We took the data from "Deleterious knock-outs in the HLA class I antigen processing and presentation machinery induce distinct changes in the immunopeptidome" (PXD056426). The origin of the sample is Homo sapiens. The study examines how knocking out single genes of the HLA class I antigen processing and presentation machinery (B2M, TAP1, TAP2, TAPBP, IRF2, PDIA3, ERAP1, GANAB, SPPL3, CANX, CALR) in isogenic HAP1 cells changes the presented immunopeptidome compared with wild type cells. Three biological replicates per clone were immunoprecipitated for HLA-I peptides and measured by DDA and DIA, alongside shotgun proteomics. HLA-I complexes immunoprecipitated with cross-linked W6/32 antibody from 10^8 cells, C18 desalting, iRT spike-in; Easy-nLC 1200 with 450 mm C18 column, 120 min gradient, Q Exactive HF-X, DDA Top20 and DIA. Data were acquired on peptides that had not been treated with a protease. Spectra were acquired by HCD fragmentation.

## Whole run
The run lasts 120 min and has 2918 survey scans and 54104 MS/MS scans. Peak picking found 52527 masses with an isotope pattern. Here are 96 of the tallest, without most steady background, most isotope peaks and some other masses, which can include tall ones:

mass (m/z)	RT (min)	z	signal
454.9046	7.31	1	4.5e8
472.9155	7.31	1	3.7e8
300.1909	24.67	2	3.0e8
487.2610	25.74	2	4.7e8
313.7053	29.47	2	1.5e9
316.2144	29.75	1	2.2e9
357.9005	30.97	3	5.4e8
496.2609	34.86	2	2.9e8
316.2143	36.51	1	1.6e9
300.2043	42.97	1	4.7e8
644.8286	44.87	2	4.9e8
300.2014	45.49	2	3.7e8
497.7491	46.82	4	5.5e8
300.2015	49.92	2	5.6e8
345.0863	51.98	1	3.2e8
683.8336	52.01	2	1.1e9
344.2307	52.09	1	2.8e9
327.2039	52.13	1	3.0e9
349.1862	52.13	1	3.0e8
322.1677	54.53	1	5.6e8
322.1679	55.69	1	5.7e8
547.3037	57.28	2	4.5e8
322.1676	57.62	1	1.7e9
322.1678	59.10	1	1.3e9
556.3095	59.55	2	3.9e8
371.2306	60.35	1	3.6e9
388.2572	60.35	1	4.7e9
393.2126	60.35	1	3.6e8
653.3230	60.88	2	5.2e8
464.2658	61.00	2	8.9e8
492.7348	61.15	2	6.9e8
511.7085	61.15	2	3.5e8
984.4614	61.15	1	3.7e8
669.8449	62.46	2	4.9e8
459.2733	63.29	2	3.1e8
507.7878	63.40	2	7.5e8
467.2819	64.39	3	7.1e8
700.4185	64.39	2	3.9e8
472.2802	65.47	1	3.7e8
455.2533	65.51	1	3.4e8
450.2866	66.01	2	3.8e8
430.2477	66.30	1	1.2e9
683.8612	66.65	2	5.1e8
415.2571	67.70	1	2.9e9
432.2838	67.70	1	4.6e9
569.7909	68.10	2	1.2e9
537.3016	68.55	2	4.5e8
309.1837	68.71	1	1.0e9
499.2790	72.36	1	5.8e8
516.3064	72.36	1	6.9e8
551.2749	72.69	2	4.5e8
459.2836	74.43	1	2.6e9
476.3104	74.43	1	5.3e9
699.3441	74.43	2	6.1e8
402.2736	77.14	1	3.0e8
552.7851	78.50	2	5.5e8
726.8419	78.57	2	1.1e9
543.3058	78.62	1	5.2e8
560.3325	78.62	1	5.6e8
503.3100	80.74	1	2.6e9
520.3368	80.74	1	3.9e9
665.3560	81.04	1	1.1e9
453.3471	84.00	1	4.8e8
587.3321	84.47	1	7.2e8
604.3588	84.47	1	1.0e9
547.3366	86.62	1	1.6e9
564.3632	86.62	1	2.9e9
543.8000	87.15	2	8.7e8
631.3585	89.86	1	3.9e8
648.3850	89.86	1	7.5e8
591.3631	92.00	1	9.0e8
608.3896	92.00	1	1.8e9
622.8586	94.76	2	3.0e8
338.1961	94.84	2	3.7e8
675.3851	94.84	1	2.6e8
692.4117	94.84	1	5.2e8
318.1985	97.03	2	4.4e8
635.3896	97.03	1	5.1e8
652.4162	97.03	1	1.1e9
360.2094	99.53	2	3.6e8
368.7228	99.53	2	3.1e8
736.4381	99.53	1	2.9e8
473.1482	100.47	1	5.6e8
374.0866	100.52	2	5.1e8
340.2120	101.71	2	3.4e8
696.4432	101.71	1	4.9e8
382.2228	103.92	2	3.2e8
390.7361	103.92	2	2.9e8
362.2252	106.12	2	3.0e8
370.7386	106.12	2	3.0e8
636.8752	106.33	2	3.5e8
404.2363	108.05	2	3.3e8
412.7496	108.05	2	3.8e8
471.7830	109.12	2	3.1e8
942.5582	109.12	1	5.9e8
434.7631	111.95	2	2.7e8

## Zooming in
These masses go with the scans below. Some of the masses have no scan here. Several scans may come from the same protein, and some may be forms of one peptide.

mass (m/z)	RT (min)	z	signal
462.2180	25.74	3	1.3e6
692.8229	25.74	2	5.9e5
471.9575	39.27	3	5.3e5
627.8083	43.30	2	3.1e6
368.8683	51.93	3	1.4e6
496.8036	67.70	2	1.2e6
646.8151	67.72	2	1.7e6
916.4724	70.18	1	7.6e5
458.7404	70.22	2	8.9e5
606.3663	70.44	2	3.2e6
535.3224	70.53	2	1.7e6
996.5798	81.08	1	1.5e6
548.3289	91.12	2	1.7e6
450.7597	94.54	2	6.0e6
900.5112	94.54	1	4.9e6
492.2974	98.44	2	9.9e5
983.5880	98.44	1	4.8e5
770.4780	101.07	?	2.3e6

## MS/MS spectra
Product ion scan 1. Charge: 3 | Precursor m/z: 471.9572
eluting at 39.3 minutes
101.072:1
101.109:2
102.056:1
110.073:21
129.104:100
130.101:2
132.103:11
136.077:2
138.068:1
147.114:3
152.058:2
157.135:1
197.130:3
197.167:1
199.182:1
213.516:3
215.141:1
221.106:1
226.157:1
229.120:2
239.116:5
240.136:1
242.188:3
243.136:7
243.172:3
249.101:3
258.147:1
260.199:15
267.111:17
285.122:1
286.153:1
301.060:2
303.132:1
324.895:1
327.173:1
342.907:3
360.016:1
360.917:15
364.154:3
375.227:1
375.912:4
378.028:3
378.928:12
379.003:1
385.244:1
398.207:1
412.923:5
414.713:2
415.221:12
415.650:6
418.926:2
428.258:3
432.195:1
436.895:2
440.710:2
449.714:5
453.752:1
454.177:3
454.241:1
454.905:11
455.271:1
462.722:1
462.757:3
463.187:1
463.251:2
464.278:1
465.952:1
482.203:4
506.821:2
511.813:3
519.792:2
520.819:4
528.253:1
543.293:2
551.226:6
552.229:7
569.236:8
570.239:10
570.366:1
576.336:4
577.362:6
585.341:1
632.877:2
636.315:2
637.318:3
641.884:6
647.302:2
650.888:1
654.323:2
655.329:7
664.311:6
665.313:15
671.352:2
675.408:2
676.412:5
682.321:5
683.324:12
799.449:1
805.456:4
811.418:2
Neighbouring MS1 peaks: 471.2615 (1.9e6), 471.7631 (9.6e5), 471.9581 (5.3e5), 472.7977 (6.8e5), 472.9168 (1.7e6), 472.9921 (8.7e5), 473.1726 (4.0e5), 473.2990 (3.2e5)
Ion assignments:
101.072 imm Q
101.109 imm K
102.056 imm E
132.103 y1+
243.136 y2-H2O+
286.153 b2+
327.173 b5-H2O++
455.271 b7-H2O++
464.278 b7++
465.952 parent-H2O+++
511.813 b8-H2O++
520.819 b8++
543.293 b4+
577.362 b9++
632.877 b10-H2O++
641.884 b10++
654.323 b5-NH3+
671.352 b5+
799.449 b6+
Peptide: REEKQKKLIEL
Match confidence: strong
Source protein: Glucosidase 2 subunit beta (PRKCSH, P14314)
Probable co-eluting peptide: HESGASIKI [z=2] - y2+ 260.199, b2+ 267.111, b5+ 482.203, b6+ 569.236, y7+ 675.408, b7+ 682.321

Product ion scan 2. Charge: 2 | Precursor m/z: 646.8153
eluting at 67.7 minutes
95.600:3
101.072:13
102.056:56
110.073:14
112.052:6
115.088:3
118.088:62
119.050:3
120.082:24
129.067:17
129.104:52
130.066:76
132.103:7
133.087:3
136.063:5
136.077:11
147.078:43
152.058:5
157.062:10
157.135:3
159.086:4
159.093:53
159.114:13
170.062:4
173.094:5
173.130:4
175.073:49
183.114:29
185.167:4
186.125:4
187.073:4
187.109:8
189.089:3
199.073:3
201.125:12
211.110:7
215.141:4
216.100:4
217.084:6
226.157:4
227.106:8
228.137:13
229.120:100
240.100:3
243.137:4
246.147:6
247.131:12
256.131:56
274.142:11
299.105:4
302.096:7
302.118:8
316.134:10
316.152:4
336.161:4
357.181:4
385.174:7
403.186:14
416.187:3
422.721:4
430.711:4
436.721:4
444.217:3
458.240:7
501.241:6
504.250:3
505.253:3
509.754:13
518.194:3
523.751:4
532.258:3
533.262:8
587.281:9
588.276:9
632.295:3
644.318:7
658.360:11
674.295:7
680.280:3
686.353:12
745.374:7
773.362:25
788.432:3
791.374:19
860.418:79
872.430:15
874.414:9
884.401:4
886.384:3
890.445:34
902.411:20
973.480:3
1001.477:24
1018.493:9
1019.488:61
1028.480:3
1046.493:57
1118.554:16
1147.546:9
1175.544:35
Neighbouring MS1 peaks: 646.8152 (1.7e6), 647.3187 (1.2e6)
Ion assignments:
102.056 imm E
118.088 y1+
147.078 a2+
157.062 b2-H2O+
159.093 imm W
159.114 internal SV-CO
175.073 b2+
187.109 internal SV
229.120 y2-H2O+
246.147 a3+
247.131 y2+
256.131 b3-H2O+
274.142 b3+
302.118 internal DW
316.134 internal WE
316.152 internal SVE
385.174 b4-H2O+
403.186 b4+
430.711 b8++
436.721 y7-H2O++
458.240 internal VRSD
501.241 y8-H2O++
518.194 internal SDWE
523.751 b9++
588.276 b10++
658.360 b6+
773.362 y6-H2O+
791.374 y6+
860.418 b8+
872.430 y7-H2O+
890.445 y7+
1001.477 y8-H2O+
1018.493 a9+
1019.488 y8+
1028.480 b9-H2O+
1046.493 b9+
1118.554 y9+
1147.546 a10+
1175.544 b10+
Peptide: SSVEVRSDWEV
Match confidence: very strong
Source protein: Eukaryotic translation initiation factor 3 subunit D (EIF3D, O15371)

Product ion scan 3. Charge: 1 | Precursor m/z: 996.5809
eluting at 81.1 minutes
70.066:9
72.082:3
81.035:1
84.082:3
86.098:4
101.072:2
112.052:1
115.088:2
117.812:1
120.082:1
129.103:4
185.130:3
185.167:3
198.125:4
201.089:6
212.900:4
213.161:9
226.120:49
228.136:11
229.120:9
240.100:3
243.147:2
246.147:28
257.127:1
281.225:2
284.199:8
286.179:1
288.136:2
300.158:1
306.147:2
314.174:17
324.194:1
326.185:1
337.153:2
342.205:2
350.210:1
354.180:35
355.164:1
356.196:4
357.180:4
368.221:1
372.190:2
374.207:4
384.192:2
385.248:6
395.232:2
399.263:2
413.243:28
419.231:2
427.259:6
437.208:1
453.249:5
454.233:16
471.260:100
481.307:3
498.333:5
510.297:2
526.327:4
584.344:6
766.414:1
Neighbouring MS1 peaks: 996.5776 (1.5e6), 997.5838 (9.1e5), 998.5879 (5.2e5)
Ion assignments:
70.066 imm P
72.082 imm V
86.098 imm L/I
101.072 imm Q
185.130 internal LA
185.167 a2+
198.125 internal PQ-CO
201.089 internal AE
213.161 b2+
226.120 internal PQ
228.136 y2-H2O+
246.147 y2+
257.127 internal QQ
284.199 b3+
314.174 internal LAE
354.180 internal PQQ
356.196 y3-H2O+
374.207 y3+
385.248 a4+
395.232 b4-H2O+
413.243 b4+
427.259 internal LAEI
453.249 y4-H2O+
454.233 y4-NH3+
471.260 y4+
498.333 a5+
526.327 b5+
584.344 y5+
766.414 y7-H2O+
Peptide: VLAEIPQQV
Match confidence: weak
Other candidates: VLAELPQQV (weak)
These differ only by I and L, which have the same mass.
Source protein: Copine-3 (CPNE3, O75131) (or a close relative)

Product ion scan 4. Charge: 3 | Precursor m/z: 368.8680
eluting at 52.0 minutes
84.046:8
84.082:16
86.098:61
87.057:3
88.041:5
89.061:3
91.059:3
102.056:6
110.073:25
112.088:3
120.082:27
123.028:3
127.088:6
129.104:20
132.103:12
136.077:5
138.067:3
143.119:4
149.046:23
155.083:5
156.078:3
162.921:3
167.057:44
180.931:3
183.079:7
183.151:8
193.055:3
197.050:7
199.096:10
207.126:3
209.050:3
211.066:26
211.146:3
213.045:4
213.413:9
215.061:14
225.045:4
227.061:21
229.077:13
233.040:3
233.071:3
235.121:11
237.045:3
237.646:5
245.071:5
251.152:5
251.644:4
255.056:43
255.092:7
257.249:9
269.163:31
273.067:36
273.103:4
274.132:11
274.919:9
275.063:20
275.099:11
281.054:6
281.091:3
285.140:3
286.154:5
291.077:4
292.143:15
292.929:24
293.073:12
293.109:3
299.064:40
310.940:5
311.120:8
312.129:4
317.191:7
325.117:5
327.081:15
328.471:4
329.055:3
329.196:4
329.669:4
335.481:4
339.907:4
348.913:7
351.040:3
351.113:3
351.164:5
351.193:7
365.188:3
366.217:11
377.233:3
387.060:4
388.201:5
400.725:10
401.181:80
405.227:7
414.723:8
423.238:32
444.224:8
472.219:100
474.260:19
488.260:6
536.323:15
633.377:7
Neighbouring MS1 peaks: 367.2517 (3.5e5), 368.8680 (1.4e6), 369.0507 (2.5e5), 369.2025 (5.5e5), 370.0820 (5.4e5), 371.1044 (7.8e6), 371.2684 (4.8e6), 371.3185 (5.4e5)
Ion assignments:
84.046 imm E-H2O
86.098 imm L/I
88.041 imm D
102.056 imm E
110.073 imm H
112.088 imm R-NH3
132.103 y1+
251.152 y2-H2O+
269.163 y2+
285.140 b5++
286.154 b2+
292.143 internal GPH
317.191 y6++
366.217 y3+
401.181 b3+
405.227 y4-H2O+
423.238 y4+
444.224 a4+
472.219 b4+
536.323 y5+
633.377 y6+
Peptide: REDAPIGPHL
Match confidence: very strong
Source protein: Eukaryotic translation initiation factor 3 subunit A (EIF3A, Q14152)

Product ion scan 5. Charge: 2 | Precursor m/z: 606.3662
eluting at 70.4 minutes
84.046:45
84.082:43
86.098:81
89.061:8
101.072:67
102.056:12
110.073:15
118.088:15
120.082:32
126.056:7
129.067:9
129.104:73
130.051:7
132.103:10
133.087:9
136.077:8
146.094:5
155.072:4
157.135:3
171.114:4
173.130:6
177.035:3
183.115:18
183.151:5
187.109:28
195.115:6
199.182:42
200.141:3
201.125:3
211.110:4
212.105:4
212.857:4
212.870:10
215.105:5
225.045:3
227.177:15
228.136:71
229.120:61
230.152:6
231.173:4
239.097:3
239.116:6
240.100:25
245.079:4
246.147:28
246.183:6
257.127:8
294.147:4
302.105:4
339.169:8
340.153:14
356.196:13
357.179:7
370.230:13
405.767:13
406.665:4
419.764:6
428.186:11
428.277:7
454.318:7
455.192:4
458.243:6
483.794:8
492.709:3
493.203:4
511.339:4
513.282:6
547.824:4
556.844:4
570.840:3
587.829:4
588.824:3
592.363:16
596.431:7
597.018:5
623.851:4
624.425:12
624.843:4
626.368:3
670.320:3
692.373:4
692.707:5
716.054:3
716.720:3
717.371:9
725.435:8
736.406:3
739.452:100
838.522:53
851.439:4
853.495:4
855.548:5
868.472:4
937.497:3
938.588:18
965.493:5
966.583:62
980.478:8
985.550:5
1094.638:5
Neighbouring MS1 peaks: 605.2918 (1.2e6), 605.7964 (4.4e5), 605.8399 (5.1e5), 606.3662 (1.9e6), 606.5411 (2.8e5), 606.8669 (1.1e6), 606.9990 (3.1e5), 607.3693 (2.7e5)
Ion assignments:
84.046 imm Q-NH3
86.098 imm L/I
101.072 imm Q
118.088 y1+
199.182 a2+
227.177 b2+
228.136 y2-H2O+
229.120 y2-NH3+
246.147 y2+
356.196 y3-H2O+
357.179 y3-NH3+
370.230 b7++
419.764 b8++
454.318 b4+
483.794 b9++
511.339 b5+
547.824 b10++
596.431 a6+
624.425 b6+
739.452 b7+
838.522 b8+
938.588 a9+
966.583 b9+
985.550 y9+
1094.638 b10+
Peptide: LLARGIDVQQV
Match confidence: very strong
Source protein: Eukaryotic initiation factor 4A-I (EIF4A1, P60842) (or a close relative)

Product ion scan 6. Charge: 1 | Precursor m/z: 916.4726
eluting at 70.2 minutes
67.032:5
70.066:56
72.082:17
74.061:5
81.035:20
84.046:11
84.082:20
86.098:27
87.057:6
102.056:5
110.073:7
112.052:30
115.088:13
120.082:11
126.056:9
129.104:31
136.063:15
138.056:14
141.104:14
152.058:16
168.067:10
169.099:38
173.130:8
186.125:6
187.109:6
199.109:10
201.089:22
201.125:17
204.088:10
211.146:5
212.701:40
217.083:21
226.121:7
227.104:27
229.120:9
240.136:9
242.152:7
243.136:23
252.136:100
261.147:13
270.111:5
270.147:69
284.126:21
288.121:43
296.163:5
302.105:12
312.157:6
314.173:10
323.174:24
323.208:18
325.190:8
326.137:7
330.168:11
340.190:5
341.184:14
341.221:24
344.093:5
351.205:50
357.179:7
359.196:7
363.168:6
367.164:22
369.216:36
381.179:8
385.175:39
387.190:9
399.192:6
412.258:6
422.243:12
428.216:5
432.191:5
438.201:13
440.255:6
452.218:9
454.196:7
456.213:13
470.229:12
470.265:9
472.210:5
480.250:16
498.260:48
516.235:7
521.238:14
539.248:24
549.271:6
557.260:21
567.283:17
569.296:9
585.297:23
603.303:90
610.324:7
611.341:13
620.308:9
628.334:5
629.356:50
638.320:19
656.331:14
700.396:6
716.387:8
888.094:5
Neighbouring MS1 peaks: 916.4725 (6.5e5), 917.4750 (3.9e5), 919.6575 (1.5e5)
Ion assignments:
70.066 imm P
72.082 imm V
74.061 imm T
84.046 imm E-H2O
86.098 imm L/I
102.056 imm E
217.083 b2+
240.136 internal APA
243.136 y2-H2O+
252.136 internal PAT-H2O
261.147 y2+
270.147 internal PAT
288.121 b3+
312.157 internal TVE-H2O
330.168 internal TVE
341.184 internal APAT
357.179 a4+
367.164 b4-H2O+
369.216 internal PATV
385.175 b4+
428.216 a5+
438.201 b5-H2O+
456.213 b5+
498.260 internal PATVE
539.248 b6-H2O+
557.260 b6+
611.341 y6-H2O+
628.334 a7+
629.356 y6+
638.320 b7-H2O+
656.331 b7+
700.396 y7+
Peptide: SEAPATVEL
Match confidence: very strong
Source protein: Transcription factor E2F7 (E2F7, Q96AV8)

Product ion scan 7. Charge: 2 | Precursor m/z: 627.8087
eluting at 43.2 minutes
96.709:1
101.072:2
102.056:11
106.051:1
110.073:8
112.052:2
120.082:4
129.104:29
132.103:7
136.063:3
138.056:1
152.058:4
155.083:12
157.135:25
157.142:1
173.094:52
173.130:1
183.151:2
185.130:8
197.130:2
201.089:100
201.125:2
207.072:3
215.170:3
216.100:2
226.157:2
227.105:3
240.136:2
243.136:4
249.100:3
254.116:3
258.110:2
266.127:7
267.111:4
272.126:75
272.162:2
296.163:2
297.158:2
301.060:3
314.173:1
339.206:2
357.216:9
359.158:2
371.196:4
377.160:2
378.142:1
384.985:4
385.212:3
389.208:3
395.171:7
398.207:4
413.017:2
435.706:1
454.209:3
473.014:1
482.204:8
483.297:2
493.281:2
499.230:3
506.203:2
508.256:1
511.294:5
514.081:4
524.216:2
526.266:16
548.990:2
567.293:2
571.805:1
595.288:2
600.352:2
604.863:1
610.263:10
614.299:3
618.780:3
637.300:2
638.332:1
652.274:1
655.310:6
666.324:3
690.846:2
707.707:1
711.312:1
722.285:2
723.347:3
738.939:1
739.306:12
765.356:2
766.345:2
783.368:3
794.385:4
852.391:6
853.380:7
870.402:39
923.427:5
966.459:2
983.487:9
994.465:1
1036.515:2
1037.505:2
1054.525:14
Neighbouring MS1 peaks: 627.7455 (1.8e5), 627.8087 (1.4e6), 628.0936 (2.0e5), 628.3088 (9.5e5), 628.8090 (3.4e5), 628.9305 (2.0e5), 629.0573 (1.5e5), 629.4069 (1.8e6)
Ion assignments:
101.072 imm Q
102.056 imm E
110.073 imm H
132.103 y1+
157.135 internal AI-CO
173.094 a2+
173.130 internal IS-CO
185.130 internal AI
201.089 b2+
201.125 internal IS
216.100 internal SQ
243.136 y2-H2O+
249.100 internal EH-H2O
254.116 b3-H2O+
258.110 internal QE
266.127 internal HQ
267.111 internal EH
272.126 b3+
272.162 internal AIS
296.163 internal EAI-H2O
314.173 internal EAI
357.216 a4+
371.196 y3-H2O+
377.160 internal QEH-H2O
385.212 b4+
389.208 y3+
395.171 internal QEH
435.706 y7++
482.204 internal SQEH
508.256 y4-H2O+
524.216 internal EHQE
526.266 y4+
637.300 y5-H2O+
655.310 y5+
765.356 y6-H2O+
766.345 y6-NH3+
783.368 y6+
852.391 y7-H2O+
853.380 y7-NH3+
870.402 y7+
966.459 y8-NH3+
983.487 y8+
994.465 b9+
1036.515 y9-H2O+
1037.505 y9-NH3+
1054.525 y9+
Peptide: AEAISQEHQEL
Match confidence: very strong
Source protein: Centrosomal protein of 95 kDa (CEP95, Q96GE4)

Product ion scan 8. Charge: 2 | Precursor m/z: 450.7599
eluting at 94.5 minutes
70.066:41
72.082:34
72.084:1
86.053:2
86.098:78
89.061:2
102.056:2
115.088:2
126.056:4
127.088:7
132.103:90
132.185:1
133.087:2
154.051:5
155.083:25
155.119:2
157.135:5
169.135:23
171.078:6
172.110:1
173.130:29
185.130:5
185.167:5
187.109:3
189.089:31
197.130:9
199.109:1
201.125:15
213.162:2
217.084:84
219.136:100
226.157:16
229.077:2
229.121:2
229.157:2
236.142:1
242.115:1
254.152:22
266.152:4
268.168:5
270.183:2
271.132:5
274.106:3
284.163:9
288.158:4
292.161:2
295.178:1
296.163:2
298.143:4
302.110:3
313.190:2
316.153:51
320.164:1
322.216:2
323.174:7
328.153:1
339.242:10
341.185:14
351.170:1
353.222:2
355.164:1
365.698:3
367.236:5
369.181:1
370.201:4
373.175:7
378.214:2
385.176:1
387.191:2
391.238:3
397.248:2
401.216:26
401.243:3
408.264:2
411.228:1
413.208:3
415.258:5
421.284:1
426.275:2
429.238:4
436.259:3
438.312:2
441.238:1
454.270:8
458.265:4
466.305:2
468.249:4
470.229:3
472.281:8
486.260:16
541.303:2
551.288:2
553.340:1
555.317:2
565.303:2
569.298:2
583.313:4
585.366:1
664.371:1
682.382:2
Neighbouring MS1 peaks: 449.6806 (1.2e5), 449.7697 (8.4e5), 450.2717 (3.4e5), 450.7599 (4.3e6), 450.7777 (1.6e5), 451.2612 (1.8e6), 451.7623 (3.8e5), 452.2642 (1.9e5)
Ion assignments:
70.066 imm P
72.082 imm V
86.098 imm L/I
102.056 imm E
127.088 internal GP-CO
132.103 y1+
155.083 internal GP
169.135 internal PV-CO
185.167 internal VI-CO
187.109 internal VS
189.089 a2+
197.130 internal PV
201.125 y2-H2O+
213.162 internal VI
217.084 b2+
219.136 y2+
229.121 internal EV
254.152 internal GPV
266.152 internal PVS-H2O
268.168 internal IGP
270.183 internal VIG
284.163 internal PVS
288.158 a3+
298.143 b3-H2O+
316.153 b3+
341.185 internal GPVS
367.236 internal VIGP
397.248 y4-H2O+
401.243 a4+
411.228 b4-H2O+
415.258 y4+
429.238 b4+
454.270 y5-H2O+
458.265 a5+
468.249 b5-H2O+
472.281 y5+
486.260 b5+
555.317 a6+
565.303 b6-H2O+
583.313 b6+
585.366 y6+
664.371 b7-H2O+
682.382 b7+
Peptide: SEVIGPVSL
Match confidence: very strong
Source protein: DNA excision repair protein ERCC-5 (ERCC5, P28715)

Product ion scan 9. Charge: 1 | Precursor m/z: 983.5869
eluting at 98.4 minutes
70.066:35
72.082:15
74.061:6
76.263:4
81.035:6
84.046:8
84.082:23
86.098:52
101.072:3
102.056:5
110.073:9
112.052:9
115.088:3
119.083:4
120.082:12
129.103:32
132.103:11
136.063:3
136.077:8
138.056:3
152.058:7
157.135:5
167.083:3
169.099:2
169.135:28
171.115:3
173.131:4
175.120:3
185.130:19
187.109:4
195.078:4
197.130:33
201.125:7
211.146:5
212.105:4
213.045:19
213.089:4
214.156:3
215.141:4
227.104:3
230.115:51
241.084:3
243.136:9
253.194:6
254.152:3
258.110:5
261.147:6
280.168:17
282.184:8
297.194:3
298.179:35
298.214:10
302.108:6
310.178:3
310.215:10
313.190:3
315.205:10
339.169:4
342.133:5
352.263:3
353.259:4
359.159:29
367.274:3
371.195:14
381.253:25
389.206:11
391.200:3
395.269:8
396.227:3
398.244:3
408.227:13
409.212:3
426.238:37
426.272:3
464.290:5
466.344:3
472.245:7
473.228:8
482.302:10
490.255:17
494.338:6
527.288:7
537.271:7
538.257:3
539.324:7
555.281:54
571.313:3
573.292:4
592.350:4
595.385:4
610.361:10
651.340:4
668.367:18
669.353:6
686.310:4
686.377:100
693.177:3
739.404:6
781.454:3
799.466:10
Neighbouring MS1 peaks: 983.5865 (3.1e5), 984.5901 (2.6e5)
Ion assignments:
70.066 imm P
72.082 imm V
74.061 imm T
84.046 imm E-H2O
86.098 imm L/I
101.072 imm Q
102.056 imm E
132.103 y1+
157.135 a2+
185.130 b2+
243.136 y2-H2O+
261.147 y2+
280.168 internal PVT-H2O
282.184 internal AIP
298.179 internal PVT
298.214 b3+
310.215 internal IPV
359.159 internal TQE
367.274 a4+
371.195 y3-H2O+
381.253 internal AIPV
389.206 y3+
395.269 b4+
426.238 internal PVTQ
466.344 a5+
472.245 y4-H2O+
473.228 y4-NH3+
490.255 y4+
494.338 b5+
555.281 internal PVTQE
571.313 y5-H2O+
595.385 b6+
668.367 y6-H2O+
669.353 y6-NH3+
686.377 y6+
781.454 y7-H2O+
799.466 y7+
Peptide: IAIPVTQEL
Match confidence: very strong
Source protein: Inositol 1,4,5-trisphosphate-gated calcium channel ITPR3 (ITPR3, Q14573)

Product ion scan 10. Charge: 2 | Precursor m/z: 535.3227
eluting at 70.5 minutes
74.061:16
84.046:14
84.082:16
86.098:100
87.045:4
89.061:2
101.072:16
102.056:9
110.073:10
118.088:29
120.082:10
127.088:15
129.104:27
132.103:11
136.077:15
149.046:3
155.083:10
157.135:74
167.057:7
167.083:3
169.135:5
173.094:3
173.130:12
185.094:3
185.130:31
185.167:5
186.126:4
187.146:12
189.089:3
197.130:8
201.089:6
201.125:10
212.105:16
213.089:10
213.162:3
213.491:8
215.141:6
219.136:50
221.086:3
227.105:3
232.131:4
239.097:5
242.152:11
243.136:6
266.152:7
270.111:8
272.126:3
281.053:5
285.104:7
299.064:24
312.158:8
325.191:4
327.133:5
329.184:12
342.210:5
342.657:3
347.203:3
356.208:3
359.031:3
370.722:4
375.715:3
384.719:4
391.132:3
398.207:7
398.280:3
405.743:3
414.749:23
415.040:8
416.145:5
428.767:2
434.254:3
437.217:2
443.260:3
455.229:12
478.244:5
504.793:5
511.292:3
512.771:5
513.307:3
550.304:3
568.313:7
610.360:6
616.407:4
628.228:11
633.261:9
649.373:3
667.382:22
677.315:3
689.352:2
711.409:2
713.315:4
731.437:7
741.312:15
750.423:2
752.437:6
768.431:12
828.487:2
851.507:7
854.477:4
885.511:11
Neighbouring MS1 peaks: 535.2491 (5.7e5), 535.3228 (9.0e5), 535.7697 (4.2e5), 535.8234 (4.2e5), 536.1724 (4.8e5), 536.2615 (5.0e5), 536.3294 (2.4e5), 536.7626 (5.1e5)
Ion assignments:
74.061 imm T
84.082 imm K-NH3
86.098 imm L/I
118.088 y1+
157.135 a2+
185.130 b2+
201.125 y2-H2O+
219.136 y2+
242.152 b3+
270.111 internal GPD
327.133 internal GPDG
398.207 internal PDGK
398.280 internal GKLV
405.743 y8-H2O++
414.749 y8++
434.254 y9-H2O++
443.260 y9++
511.292 internal PDGKL
610.360 internal PDGKLV
616.407 y6+
731.437 y7+
752.437 b8+
828.487 y8+
851.507 b9+
885.511 y9+
Peptide: ALGPDGKLVTV
Match confidence: strong
Source protein: Guanine nucleotide-exchange factor SEC12 (PREB, Q9HCU5)

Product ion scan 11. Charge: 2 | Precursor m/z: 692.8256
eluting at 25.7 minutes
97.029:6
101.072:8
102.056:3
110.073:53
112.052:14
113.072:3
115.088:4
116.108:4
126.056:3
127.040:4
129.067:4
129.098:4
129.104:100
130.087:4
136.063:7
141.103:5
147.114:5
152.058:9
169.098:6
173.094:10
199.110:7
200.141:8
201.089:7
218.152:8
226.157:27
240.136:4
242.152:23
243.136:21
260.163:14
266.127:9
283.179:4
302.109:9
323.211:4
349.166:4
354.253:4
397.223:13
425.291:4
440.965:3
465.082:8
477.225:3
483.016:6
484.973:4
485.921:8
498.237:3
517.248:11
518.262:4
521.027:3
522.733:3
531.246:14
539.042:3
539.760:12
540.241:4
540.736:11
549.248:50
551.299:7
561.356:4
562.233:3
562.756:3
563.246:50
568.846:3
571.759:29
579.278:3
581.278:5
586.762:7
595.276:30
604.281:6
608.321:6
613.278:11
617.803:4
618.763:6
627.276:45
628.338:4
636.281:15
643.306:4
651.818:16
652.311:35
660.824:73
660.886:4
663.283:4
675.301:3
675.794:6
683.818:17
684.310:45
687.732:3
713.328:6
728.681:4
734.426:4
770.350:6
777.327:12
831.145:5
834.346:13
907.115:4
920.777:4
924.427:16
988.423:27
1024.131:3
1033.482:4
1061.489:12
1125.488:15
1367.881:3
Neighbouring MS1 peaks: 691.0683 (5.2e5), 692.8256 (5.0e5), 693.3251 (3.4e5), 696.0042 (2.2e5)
Ion assignments:
101.072 imm Q
102.056 imm E
110.073 imm H
242.152 y2-H2O+
243.136 y2-NH3+
260.163 y2+
349.166 internal GPGH
397.223 y3+
498.237 b4-CH4SO+
551.299 y5+
562.233 b4+
563.246 b10++
608.321 y6+
618.763 b11-NH3++
627.276 b11++
660.824 parent-CH4SO++
663.283 b5+
683.818 parent-H2O++
684.310 parent-NH3++
713.328 b6-CH4SO+
770.350 b7-CH4SO+
777.327 b6+
834.346 b7+
924.427 b9-CH4SO+
988.423 b9+
1061.489 b10-CH4SO+
1125.488 b10+
Peptide: REM[Oxidation]ETNGPGHQL
Match confidence: very strong
Source protein: Serine/threonine-protein kinase ATR (ATR, Q13535)

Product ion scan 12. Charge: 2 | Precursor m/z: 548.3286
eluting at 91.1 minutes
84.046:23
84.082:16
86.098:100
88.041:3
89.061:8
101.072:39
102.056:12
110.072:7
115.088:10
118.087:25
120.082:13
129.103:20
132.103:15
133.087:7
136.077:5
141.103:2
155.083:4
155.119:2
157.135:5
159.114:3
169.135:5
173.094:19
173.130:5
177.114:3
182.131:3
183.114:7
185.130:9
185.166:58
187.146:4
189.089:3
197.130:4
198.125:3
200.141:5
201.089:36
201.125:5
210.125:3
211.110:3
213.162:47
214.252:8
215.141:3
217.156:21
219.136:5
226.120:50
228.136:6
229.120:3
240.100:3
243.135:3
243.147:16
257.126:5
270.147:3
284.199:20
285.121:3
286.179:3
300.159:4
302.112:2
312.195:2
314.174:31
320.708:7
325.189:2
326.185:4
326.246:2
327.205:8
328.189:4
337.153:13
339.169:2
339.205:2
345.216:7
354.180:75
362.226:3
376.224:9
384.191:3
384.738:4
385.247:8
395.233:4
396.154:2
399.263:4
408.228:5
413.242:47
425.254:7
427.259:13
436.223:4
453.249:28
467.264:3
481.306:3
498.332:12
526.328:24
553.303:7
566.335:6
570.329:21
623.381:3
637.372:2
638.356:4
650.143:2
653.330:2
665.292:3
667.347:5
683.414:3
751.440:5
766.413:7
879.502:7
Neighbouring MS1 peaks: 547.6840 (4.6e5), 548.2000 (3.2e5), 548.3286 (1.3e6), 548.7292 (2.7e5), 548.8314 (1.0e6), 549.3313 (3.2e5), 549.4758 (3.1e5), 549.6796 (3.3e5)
Ion assignments:
84.046 imm E-H2O
86.098 imm L/I
101.072 imm Q
102.056 imm E
118.087 y1+
185.166 a2+
213.162 b2+
217.156 y2+
284.199 b3+
314.174 internal LAE
327.205 y3-H2O+
328.189 y3-NH3+
339.205 internal IPQ
345.216 y3+
354.180 internal PQQ
385.247 a4+
395.233 b4-H2O+
413.242 b4+
427.259 internal LAEI
453.249 internal PQQV
467.264 internal IPQQ
498.332 a5+
526.328 b5+
553.303 y5-NH3+
570.329 y5+
623.381 b6+
683.414 y6+
751.440 b7+
879.502 b8+
Peptide: VLAEIPQQVV
Match confidence: weak
Other candidates: VLAELPQQVV (weak)
These differ only by I and L, which have the same mass.
Source protein: Copine-3 (CPNE3, O75131) (or a close relative)

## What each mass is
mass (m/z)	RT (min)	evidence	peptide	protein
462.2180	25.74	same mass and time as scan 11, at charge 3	REM[Oxidation]ETNGPGHQL	ATR
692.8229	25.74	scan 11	REM[Oxidation]ETNGPGHQL	ATR
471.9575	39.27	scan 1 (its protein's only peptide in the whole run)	REEKQKKLIEL	PRKCSH (rests on one peptide)
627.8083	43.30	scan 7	AEAISQEHQEL	CEP95
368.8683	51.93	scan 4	REDAPIGPHL	EIF3A
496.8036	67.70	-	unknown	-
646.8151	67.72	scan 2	SSVEVRSDWEV	EIF3D
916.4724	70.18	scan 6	SEAPATVEL	E2F7
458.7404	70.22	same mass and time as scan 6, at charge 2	SEAPATVEL	E2F7
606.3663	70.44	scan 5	LLARGIDVQQV	EIF4A1 (or a close relative)
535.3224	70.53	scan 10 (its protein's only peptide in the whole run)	ALGPDGKLVTV	PREB (rests on one peptide)
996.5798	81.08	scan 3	VLAEIPQQV (I or L uncertain)	CPNE3 (or a close relative)
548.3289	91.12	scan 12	VLAEIPQQVV (I or L uncertain)	CPNE3 (or a close relative)
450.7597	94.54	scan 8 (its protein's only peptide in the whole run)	SEVIGPVSL	ERCC5 (rests on one peptide)
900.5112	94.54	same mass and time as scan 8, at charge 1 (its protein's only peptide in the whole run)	SEVIGPVSL	ERCC5 (rests on one peptide)
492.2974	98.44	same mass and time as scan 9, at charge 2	IAIPVTQEL	ITPR3
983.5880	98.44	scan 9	IAIPVTQEL	ITPR3
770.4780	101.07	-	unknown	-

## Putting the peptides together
- Scans 3 and 12: 2 peptides of Copine-3 (CPNE3, O75131). These scans cover residues 507-516 of its 537 residues. Each could also come from a close relative.